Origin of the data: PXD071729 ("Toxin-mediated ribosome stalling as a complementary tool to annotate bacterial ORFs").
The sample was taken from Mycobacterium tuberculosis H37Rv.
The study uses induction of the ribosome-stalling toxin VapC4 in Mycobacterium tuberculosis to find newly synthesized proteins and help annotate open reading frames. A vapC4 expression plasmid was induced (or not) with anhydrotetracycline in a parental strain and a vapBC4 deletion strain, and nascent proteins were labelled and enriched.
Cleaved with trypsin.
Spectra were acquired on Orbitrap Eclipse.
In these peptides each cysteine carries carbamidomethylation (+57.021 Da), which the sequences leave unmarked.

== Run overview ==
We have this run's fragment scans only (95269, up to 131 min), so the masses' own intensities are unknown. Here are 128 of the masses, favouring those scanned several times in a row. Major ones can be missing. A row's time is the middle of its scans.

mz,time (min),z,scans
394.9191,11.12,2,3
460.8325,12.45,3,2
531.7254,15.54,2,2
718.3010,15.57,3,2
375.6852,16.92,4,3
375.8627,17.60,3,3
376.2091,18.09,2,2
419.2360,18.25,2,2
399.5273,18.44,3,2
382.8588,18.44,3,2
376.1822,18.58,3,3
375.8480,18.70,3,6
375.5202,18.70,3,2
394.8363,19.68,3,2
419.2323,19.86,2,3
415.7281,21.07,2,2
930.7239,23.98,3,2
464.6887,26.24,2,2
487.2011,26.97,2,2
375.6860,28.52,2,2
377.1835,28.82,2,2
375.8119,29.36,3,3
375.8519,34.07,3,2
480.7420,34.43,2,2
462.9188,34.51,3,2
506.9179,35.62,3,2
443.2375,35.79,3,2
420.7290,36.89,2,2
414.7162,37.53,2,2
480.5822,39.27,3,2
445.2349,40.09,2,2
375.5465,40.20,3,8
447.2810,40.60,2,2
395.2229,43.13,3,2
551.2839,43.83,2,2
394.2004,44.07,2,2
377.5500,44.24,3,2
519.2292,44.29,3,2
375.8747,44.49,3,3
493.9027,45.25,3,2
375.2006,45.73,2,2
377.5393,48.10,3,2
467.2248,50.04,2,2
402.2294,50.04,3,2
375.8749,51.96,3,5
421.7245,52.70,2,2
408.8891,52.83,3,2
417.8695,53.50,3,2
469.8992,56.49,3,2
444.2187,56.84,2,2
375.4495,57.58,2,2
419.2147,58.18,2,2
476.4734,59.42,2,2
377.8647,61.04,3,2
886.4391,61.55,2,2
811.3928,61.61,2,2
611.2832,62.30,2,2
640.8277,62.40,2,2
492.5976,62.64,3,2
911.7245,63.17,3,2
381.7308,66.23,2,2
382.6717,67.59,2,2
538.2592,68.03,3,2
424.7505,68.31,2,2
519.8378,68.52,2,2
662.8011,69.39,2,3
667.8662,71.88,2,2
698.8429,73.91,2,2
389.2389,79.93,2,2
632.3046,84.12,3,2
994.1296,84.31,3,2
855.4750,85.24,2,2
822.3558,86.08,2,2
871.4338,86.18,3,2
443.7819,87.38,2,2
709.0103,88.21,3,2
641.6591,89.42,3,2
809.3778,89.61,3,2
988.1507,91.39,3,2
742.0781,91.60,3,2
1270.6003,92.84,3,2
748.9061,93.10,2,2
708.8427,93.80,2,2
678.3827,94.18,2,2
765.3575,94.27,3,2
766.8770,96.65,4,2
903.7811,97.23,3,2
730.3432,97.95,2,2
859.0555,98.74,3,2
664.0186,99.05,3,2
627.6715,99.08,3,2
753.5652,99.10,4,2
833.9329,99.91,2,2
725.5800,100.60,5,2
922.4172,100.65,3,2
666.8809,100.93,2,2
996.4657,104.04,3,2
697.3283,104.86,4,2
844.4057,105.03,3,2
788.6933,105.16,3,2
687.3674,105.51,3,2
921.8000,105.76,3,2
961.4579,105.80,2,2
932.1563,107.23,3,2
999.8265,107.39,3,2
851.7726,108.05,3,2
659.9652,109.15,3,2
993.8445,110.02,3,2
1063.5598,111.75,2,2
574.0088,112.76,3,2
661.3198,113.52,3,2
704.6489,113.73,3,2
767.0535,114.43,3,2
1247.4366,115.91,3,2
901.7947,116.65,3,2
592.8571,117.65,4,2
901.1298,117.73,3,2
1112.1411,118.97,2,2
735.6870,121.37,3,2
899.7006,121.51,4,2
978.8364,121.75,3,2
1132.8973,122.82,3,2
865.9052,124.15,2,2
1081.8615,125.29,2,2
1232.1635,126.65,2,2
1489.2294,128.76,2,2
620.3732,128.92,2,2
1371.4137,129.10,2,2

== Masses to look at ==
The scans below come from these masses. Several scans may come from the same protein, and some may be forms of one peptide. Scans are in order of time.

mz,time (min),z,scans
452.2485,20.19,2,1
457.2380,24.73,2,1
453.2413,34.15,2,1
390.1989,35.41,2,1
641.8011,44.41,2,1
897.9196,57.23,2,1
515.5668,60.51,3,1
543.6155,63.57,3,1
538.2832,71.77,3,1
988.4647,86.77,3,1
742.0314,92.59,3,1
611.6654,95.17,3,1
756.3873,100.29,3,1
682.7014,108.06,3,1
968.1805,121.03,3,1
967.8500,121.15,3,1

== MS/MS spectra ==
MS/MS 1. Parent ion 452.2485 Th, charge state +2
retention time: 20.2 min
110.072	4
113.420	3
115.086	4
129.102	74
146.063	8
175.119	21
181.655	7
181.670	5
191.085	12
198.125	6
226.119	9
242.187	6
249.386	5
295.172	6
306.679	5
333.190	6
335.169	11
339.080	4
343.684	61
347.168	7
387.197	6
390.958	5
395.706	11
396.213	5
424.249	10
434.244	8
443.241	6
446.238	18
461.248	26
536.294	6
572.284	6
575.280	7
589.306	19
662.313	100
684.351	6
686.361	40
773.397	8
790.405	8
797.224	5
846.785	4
Peptide: LKSEVGDR
Assignment confidence: 99%
Assigned peaks:
175.12,y1
242.19,b2
347.17,y3
387.20,y7-NH3²⁺
395.71,y7²⁺
443.24,precursor-H2O²⁺
446.24,y4
575.28,y5
662.31,y6
790.41,y7
Likely interfering peptide: MSPQQASR, charge 2, m/z 452.72; its peaks: y3 333.19, y4 461.25, y5 589.31, y6 686.36, y7 773.40

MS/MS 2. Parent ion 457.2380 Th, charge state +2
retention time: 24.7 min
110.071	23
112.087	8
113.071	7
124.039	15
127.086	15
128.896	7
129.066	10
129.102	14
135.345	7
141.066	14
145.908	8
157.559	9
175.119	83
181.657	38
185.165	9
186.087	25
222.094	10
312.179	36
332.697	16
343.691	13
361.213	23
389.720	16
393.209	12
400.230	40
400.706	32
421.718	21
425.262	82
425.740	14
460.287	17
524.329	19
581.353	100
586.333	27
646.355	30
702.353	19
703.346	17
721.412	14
Peptide: AGGM[Oxidation]GVLHR
Assignment confidence: 99%
Assigned peaks:
110.07,H immonium
112.09,R-NH3 immonium
129.07,b2
175.12,y1
186.09,b3
312.18,y2
389.72,y8-CH4SO²⁺
393.21,y7²⁺
421.72,y8²⁺
425.26,y3
524.33,y4
581.35,y5
721.41,y7-CH4SO

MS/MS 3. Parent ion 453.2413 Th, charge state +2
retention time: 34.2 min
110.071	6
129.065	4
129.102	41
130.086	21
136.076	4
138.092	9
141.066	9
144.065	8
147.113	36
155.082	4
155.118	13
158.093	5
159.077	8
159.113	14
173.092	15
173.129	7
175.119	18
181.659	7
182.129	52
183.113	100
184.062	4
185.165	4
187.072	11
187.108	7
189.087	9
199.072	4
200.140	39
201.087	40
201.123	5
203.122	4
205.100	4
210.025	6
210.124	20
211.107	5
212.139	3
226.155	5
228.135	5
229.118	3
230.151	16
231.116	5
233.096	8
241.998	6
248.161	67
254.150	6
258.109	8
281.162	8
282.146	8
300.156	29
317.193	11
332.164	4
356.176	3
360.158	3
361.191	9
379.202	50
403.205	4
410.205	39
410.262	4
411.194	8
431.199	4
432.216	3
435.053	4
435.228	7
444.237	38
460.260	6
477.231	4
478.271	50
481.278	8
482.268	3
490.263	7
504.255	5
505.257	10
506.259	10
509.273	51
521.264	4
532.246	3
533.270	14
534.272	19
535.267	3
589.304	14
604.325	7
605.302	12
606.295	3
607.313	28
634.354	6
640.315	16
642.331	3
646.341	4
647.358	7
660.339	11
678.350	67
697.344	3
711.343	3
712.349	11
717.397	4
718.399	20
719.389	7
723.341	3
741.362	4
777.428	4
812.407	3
Peptide: QVAEVMTK
Assignment confidence: 99%
Assigned peaks:
129.10,y1-H2O
130.09,y1-NH3
147.11,y1
173.09,int AE-CO
200.14,a2
201.09,int AE
201.12,int EV-CO
203.12,int VM-CO
205.10,int MT-CO
210.12,b2-H2O
211.11,b2-NH3
228.14,b2
229.12,int EV
230.15,y2-H2O
231.12,int VM
233.10,int MT
248.16,y2
281.16,b3-H2O
282.15,b3-NH3
300.16,int VAE
332.16,int VMT
360.16,int EVM
361.19,y3-H2O
379.20,y3
410.21,b4-H2O
431.20,int AEVM
444.24,precursor-H2O²⁺
460.26,y4-H2O
478.27,y4
509.27,b5-H2O
589.30,y5-H2O
607.31,y5
640.32,b6-H2O
660.34,y6-H2O
678.35,y6
741.36,b7-H2O

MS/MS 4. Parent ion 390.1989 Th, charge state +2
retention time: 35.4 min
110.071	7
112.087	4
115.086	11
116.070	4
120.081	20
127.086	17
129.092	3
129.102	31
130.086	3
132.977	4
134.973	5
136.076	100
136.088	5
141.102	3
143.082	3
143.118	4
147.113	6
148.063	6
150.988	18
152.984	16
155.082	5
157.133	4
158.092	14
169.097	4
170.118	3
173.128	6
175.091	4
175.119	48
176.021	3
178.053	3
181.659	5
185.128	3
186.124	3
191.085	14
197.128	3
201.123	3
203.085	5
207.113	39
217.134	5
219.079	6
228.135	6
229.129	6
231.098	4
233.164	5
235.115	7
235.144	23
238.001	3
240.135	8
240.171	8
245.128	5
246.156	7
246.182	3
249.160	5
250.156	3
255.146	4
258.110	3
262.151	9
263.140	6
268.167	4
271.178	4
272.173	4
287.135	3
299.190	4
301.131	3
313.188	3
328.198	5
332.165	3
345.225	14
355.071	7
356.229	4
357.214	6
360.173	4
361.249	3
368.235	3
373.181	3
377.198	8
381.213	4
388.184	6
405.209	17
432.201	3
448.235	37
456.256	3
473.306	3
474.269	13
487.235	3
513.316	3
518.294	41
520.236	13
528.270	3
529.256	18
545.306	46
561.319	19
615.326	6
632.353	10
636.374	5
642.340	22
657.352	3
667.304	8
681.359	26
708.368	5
Peptide: M[Oxidation]AIAMAR
Assignment confidence: 99%
Assigned peaks:
112.09,R-NH3 immonium
155.08,b2-CH4SO
158.09,y1-NH3
175.12,y1
191.09,a2
219.08,b2
229.13,y2-NH3
246.16,y2
268.17,b3-CH4SO
332.17,b3
360.17,y3-NH3
377.20,y3
448.24,y4
561.32,y5
615.33,y6-NH3
632.35,y6

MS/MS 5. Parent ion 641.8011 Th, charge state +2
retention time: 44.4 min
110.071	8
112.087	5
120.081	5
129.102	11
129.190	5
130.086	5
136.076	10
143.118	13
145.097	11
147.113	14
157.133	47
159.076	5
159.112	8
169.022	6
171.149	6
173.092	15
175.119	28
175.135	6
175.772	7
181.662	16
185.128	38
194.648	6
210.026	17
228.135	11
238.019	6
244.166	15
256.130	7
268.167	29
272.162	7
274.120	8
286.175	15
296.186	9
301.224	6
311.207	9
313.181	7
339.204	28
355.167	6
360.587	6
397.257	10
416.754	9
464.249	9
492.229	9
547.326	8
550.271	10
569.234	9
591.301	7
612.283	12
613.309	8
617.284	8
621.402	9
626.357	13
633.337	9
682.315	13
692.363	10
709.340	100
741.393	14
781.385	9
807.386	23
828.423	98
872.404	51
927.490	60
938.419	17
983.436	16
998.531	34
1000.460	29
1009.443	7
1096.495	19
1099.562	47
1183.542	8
Peptide: VSSAMDTVTESR
Assignment confidence: 90%
Assigned peaks:
112.09,R-NH3 immonium
159.11,a2
175.12,y1
256.13,b3-H2O
591.30,y5
692.36,y6
807.39,y7
938.42,y8
1009.44,y9
1096.50,y10
1183.54,y11

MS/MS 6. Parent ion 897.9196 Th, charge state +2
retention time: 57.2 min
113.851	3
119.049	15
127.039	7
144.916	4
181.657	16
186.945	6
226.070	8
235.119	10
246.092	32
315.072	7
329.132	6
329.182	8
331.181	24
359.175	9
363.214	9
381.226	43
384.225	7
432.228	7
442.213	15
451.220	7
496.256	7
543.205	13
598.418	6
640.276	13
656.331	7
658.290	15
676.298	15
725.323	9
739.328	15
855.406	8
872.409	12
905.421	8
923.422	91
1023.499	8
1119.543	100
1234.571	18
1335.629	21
Peptide: MGGLTTDPVPTGGDDPHK
Assignment confidence: 99%
Assigned peaks:
235.12,int PH
246.09,b3
329.18,int GGLT
331.18,a4
359.18,b4
363.21,y3-H2O
381.23,y3
442.21,b5-H2O
496.26,y4
543.21,int PTGGDD
658.29,b7-H2O
676.30,b7
725.32,y7
905.42,y9-H2O
923.42,y9
1119.54,y11
1234.57,y12
1335.63,y13

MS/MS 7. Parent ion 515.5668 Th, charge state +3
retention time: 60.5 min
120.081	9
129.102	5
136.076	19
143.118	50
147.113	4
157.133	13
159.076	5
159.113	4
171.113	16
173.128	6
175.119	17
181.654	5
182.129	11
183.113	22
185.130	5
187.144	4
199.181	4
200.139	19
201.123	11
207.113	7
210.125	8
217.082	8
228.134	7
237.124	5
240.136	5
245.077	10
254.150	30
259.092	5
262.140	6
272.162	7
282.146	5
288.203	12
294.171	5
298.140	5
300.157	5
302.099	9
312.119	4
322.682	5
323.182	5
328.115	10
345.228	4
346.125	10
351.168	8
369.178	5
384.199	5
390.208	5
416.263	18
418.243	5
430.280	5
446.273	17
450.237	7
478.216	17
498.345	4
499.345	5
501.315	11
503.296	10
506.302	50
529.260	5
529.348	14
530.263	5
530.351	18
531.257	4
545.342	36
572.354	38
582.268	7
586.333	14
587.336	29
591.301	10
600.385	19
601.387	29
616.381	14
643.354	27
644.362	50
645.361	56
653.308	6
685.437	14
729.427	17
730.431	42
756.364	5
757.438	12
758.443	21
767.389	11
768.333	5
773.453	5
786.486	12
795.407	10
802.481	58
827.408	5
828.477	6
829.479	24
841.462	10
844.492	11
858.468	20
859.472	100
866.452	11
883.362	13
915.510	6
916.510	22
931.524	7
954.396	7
Peptide: DRYFADDALSEDK
Assignment confidence: 90%
Assigned peaks:
120.08,F immonium
129.10,y1-H2O
136.08,Y immonium
147.11,y1
262.14,y2
478.22,y4
582.27,b4
591.30,y5
653.31,b5
768.33,b6
883.36,b7
954.40,b8
Likely interfering peptide: AVEEALQIR, charge 2, m/z 514.79; its peaks: b2 171.11, y1 175.12, y2 288.20, b3 300.16, y3 416.26, y4 529.35, y5 600.39, y6 729.43, y7 858.47

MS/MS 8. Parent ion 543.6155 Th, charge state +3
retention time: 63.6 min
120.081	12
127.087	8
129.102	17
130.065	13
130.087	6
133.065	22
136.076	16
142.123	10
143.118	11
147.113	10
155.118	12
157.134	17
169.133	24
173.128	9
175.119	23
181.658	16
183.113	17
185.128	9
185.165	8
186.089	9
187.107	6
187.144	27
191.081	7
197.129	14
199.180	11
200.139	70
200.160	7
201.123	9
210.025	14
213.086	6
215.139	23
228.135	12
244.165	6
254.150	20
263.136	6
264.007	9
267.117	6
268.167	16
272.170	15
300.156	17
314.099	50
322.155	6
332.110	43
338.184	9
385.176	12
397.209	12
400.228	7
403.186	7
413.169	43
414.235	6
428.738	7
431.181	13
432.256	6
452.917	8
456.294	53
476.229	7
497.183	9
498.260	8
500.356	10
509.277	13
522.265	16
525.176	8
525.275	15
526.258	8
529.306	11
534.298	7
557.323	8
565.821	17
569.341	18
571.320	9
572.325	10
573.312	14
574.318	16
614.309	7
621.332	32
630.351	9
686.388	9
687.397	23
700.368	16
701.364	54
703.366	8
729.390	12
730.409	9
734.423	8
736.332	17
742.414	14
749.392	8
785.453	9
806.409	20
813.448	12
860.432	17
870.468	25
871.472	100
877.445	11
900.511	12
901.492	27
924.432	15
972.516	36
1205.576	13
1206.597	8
Peptide: NLPVAEQAGQVEM[Oxidation]VK
Assignment confidence: 99%
Assigned peaks:
129.10,y1-H2O
130.09,y1-NH3
147.11,y1
200.14,a2
228.14,b2
522.27,y4
621.33,y5
701.36,y13²⁺
742.41,y7-CH4SO
749.39,y6
806.41,y7
860.43,y8-NH3
877.45,y8
1205.58,y11
Likely interfering peptide: ITGIEDPALR, charge 2, m/z 542.80; its peaks: y1 175.12, b2 215.14, y4 456.29, y5 571.32, y6 700.37, y7 813.45, y8 870.47

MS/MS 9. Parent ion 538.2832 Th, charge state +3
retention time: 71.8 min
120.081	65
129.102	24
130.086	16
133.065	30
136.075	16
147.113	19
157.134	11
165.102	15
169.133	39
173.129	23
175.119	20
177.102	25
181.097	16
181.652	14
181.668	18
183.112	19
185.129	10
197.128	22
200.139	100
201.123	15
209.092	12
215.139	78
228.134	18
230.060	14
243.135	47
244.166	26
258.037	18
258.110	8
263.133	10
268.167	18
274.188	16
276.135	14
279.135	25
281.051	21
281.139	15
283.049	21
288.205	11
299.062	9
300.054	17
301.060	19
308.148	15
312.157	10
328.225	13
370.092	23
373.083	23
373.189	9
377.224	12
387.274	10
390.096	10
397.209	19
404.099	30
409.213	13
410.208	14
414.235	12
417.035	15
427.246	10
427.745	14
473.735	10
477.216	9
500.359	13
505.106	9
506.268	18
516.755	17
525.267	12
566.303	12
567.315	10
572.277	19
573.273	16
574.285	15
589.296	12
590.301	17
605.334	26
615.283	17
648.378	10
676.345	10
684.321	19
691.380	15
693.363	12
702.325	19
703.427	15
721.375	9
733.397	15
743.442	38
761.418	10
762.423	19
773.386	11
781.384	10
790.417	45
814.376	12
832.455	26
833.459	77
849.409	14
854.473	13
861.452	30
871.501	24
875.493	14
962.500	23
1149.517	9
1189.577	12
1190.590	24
Relative to scan 8, this peptide measures about 16.00 Da lighter. Shared peaks include that scan's b2 and y1. Shifted by that mass: scan 8's y4 to 506.27, y5 to 605.33, y6 to 733.40, y7 to 790.42, y8 to 861.45.
Peptide: NLPVAEQAGQVEMVK
Assignment confidence: 99%
Assigned peaks:
129.10,y1-H2O
130.09,y1-NH3
147.11,y1
200.14,a2
228.13,b2
377.22,y3
506.27,y4
605.33,y5
693.36,y13²⁺
733.40,y6
773.39,y7-NH3
790.42,y7
861.45,y8
1189.58,y11

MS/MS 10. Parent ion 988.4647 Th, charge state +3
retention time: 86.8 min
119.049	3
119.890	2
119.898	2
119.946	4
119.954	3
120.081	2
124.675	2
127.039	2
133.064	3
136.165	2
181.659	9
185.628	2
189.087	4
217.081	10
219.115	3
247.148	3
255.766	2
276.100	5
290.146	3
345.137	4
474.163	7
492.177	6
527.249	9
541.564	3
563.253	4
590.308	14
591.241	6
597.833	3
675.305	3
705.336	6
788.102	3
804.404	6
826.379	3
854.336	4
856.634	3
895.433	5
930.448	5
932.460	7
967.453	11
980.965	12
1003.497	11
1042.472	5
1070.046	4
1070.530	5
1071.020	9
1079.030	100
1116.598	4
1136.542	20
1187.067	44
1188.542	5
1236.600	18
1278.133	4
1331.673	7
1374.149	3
Peptide: SEAGM[Oxidation]VTDPVTCRPDNTLAQVDALCAR
Assignment confidence: 99%
Assigned peaks:
189.09,a2
217.08,b2
276.10,int AGM[Oxidation]
345.14,b4
474.16,b5-H2O
492.18,b5
527.25,b6-CH4SO
563.25,a6
590.31,y5
591.24,b6
705.34,y6
804.40,y7
930.45,y16²⁺
932.46,y8
980.97,y17²⁺
1003.50,y9
1079.03,y19²⁺
1136.54,y20²⁺
1187.07,y21²⁺
1236.60,y22²⁺
1331.67,y12
1374.15,y25²⁺

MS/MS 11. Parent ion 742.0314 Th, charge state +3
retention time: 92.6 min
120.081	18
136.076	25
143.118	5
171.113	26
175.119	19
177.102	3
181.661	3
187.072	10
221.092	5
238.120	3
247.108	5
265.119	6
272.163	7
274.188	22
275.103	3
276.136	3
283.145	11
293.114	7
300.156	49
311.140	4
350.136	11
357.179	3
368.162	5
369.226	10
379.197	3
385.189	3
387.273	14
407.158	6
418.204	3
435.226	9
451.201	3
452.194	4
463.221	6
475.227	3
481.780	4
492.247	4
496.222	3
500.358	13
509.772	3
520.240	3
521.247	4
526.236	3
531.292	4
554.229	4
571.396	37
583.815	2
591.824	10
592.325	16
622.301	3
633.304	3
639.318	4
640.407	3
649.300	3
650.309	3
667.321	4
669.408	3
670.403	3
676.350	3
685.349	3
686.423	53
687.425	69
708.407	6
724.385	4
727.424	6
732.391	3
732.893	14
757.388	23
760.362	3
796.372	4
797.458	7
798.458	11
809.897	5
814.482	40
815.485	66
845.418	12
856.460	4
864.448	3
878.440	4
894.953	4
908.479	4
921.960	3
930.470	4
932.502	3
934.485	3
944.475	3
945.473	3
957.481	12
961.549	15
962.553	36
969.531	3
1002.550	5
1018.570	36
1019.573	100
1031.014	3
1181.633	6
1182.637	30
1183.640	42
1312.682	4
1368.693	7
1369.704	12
Peptide: YFADDALSEDKLVPEGIEGR
Assignment confidence: 90%
Assigned peaks:
120.08,F immonium
136.08,Y immonium
175.12,y1
283.15,a2
311.14,b2
379.20,y7²⁺
531.29,y5
757.39,y7
856.46,y8
864.45,y16²⁺
921.96,y17²⁺
957.48,y18²⁺
969.53,y9
1031.01,y19²⁺

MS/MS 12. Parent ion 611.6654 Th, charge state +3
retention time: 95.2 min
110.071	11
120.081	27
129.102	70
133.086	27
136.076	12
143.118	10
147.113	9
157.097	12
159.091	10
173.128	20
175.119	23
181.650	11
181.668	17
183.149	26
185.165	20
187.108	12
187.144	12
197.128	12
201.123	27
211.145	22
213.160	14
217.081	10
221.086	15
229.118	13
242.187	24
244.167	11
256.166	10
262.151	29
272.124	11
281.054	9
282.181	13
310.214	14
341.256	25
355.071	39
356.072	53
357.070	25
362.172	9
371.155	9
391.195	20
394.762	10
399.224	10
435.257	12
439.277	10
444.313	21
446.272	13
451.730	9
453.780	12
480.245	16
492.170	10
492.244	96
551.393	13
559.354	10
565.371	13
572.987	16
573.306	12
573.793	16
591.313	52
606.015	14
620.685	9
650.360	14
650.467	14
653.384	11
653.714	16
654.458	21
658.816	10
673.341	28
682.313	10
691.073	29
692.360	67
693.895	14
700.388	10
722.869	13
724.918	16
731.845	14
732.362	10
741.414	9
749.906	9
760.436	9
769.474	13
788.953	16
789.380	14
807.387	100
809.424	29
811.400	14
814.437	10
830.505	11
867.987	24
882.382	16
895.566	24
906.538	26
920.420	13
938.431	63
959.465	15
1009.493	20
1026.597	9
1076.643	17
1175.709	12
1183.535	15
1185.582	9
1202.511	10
Against scan 5, the neutral mass is about 550.39 Da heavier. The peaks in common include that scan's y1, y5, y6, y7, y8 and y11.
Peptide: LKVPLVSSAMDTVTESR
Assignment confidence: 99%
Assigned peaks:
175.12,y1
211.15,b4-NH3²⁺
242.19,b2
262.15,y2
310.21,int VPL
341.26,b3
391.20,y3
439.28,b9-H2O²⁺
492.24,y4
551.39,b5
573.31,y5-H2O
591.31,y5
650.47,b6
692.36,y6
789.38,y7-H2O
807.39,y7
895.57,b9
920.42,y8-H2O
938.43,y8
1026.60,b10
1183.54,y11

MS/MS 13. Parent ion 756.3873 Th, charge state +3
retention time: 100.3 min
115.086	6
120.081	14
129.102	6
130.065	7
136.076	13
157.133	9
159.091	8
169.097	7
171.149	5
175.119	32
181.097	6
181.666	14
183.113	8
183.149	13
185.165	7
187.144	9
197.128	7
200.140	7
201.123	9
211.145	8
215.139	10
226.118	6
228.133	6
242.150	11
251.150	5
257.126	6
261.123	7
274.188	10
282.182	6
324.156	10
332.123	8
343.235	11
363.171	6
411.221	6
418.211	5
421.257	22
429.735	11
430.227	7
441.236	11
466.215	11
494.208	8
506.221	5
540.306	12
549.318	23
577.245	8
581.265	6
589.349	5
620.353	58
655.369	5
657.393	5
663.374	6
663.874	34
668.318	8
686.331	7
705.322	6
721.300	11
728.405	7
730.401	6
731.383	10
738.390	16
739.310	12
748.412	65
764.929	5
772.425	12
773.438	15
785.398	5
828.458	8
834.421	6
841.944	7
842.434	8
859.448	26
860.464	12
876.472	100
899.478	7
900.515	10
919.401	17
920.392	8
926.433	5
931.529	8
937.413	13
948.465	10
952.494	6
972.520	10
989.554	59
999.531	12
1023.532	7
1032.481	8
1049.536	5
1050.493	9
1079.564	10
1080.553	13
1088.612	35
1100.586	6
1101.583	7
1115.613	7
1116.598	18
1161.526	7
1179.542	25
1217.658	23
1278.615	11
Peptide: AAMGYTGSPTIEVLQQAQFVR
Assignment confidence: 99%
Assigned peaks:
115.09,a2
120.08,F immonium
136.08,Y immonium
175.12,y1
187.14,int TI-CO
197.13,int TI-H2O
215.14,int TI
242.15,int LQ
257.13,int QQ
274.19,y2
421.26,y3
430.23,y7-NH3²⁺
441.24,int PTIE
466.22,a5
494.21,b5
540.31,int PTIEV
549.32,y4
577.25,b6-H2O
620.35,y5
721.30,b8-H2O
731.38,y6-NH3
739.31,b8
748.41,y6
764.93,y13²⁺
859.45,y7-NH3
876.47,y7
919.40,b10-H2O
937.41,b10
972.52,y8-NH3
989.55,y8
1032.48,b11-H2O
1050.49,b11
1088.61,y9
1161.53,b12-H2O
1179.54,b12
1217.66,y10
1278.62,b13

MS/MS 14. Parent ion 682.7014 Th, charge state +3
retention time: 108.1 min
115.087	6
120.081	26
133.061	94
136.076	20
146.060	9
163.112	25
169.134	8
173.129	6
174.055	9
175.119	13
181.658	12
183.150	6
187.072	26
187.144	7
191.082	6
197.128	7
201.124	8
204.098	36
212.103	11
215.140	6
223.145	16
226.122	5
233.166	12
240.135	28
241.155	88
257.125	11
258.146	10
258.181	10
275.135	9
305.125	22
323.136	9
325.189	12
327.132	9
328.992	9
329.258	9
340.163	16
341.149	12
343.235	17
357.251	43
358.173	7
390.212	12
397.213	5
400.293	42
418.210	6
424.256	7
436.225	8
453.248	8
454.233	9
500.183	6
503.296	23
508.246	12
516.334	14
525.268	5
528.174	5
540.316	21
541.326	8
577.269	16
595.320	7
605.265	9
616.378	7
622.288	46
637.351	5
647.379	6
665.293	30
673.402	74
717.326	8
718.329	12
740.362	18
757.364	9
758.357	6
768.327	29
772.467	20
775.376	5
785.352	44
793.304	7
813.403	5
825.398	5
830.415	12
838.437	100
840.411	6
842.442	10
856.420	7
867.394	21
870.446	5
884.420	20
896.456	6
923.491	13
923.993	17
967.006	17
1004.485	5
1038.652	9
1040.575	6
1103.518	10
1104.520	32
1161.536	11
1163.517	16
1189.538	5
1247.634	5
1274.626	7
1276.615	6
Peptide: ISGLPVVDDDGALVGIITNR with a sodium ion in place of a proton (+21.982 Da) (unlocalised)
Assignment confidence: 90%
Assigned peaks:
173.13,a2
175.12,y1
201.12,b2
240.14,b3-H2O
258.15,b3
390.21,y3
503.30,y4
616.38,y5
673.40,y6
772.47,y7
838.44,y16²⁺
923.49,y18²⁺
923.99,y18²⁺ iso1
967.01,y19²⁺
1161.54,b12
1274.63,b13

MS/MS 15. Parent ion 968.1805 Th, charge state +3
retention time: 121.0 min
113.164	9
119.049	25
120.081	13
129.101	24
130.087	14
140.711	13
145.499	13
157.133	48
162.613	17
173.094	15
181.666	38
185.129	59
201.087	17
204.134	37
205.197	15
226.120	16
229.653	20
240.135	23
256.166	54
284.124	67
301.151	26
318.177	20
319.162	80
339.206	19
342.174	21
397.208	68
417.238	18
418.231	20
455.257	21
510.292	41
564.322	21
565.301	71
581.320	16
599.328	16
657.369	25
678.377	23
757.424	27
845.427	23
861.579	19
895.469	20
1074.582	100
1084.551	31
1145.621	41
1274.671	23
Peptide: ALAAGASTAMLGSLLAGTAEAPGELIFVN[Deamidated]GK
Assignment confidence: 90%
Assigned peaks:
120.08,F immonium
130.09,y1-NH3
157.13,a2
173.09,int TA
185.13,b2
201.09,int AE
204.13,y2
226.12,int APG
256.17,b3
284.12,int PGE
301.15,y3-H2O
319.16,y3
397.21,int PGEL
418.23,y4
455.26,b6
510.29,int PGELI
565.30,y5
678.38,y6
845.43,b10
1074.58,y10
1084.55,b13-H2O
1145.62,y11
1274.67,y12

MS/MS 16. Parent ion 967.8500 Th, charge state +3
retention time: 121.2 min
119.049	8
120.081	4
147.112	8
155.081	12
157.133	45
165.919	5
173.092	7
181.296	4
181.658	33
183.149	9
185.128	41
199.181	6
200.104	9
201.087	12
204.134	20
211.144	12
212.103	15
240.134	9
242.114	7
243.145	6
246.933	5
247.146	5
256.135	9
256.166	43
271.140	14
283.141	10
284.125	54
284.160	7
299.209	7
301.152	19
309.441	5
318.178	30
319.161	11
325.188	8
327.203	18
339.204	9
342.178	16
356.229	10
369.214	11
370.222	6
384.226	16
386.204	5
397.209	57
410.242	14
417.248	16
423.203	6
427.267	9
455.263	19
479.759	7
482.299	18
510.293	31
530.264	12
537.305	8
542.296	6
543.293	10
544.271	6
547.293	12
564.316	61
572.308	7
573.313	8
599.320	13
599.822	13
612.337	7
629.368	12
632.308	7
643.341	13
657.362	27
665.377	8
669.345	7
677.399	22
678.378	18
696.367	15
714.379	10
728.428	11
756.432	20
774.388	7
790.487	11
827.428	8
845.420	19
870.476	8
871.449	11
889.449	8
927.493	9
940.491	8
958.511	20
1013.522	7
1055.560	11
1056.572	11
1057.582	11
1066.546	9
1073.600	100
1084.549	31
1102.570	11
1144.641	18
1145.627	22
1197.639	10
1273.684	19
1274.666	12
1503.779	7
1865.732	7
Compared with scan 15, the neutral mass is about 0.99 Da lighter. The peaks in common include that scan's b2, b3, b6, b10 and y2. Shifted by that mass: scan 15's y3 to 318.18, y4 to 417.25, y5 to 564.32, y6 to 677.40, y10 to 1073.60.
Peptide: ALAAGASTAMLGSLLAGTAEAPGELIFVNGK
Assignment confidence: 99%
Assigned peaks:
120.08,F immonium
147.11,y1
155.08,int PG
157.13,a2
173.09,int TA
185.13,b2
200.10,int AAG
201.09,int AE
204.13,y2
247.15,int FV
256.17,b3
271.14,int VNG
284.13,int PGE
299.21,a4
301.15,y3-NH3
318.18,y3
327.20,b4
339.20,y6²⁺
356.23,a5
384.23,b5
397.21,int PGEL
417.25,y4
427.27,a6
455.26,b6
510.29,int PGELI
537.31,y10²⁺
542.30,b7
547.29,y5-NH3
564.32,y5
643.34,b8
657.36,int PGELIF
677.40,y6
696.37,b9-H2O
714.38,b9
790.49,y7
845.42,b10
940.49,b11-H2O
958.51,b11
1056.57,y10-NH3
1057.58,y10-NH3 iso1
1073.60,y10
1084.55,b13-H2O
1102.57,b13
1144.64,y11
1197.64,b14-H2O
1273.68,y12

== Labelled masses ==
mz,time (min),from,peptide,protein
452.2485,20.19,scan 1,LKSEVGDR,guaB
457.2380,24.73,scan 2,AGGM[Oxidation]GVLHR,guaB
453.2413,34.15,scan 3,QVAEVMTK,guaB
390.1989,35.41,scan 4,M[Oxidation]AIAMAR,guaB
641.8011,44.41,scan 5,VSSAMDTVTESR,guaB
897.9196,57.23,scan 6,MGGLTTDPVPTGGDDPHK,guaB
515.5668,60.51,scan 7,DRYFADDALSEDK,guaB
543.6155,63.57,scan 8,NLPVAEQAGQVEM[Oxidation]VK,guaB
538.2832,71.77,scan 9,NLPVAEQAGQVEMVK,guaB
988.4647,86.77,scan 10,SEAGM[Oxidation]VTDPVTCRPDNTLAQVDALCAR,guaB
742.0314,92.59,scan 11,YFADDALSEDKLVPEGIEGR,guaB
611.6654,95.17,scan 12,LKVPLVSSAMDTVTESR,guaB
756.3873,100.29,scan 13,AAMGYTGSPTIEVLQQAQFVR,guaB
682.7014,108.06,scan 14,"ISGLPVVDDDGALVGIITNR, carrying a sodium ion in place of a proton (+21.982 Da) at an undetermined site",guaB
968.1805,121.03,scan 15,ALAAGASTAMLGSLLAGTAEAPGELIFVN[Deamidated]GK,guaB
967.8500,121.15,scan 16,ALAAGASTAMLGSLLAGTAEAPGELIFVNGK,guaB

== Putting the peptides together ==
- Scans 1, 2, 3, 4, 5, 6, 7, 8, 9, 10, 11, 12, 13, 14, 15 and 16: 14 peptides of Inosine-5'-monophosphate dehydrogenase (guaB, P9WKI7). These scans cover residues 22-39, 76-123, 125-151, 154-173, 184-191, 299-306, 386-416, 442-463 and 483-503 of its 529 residues.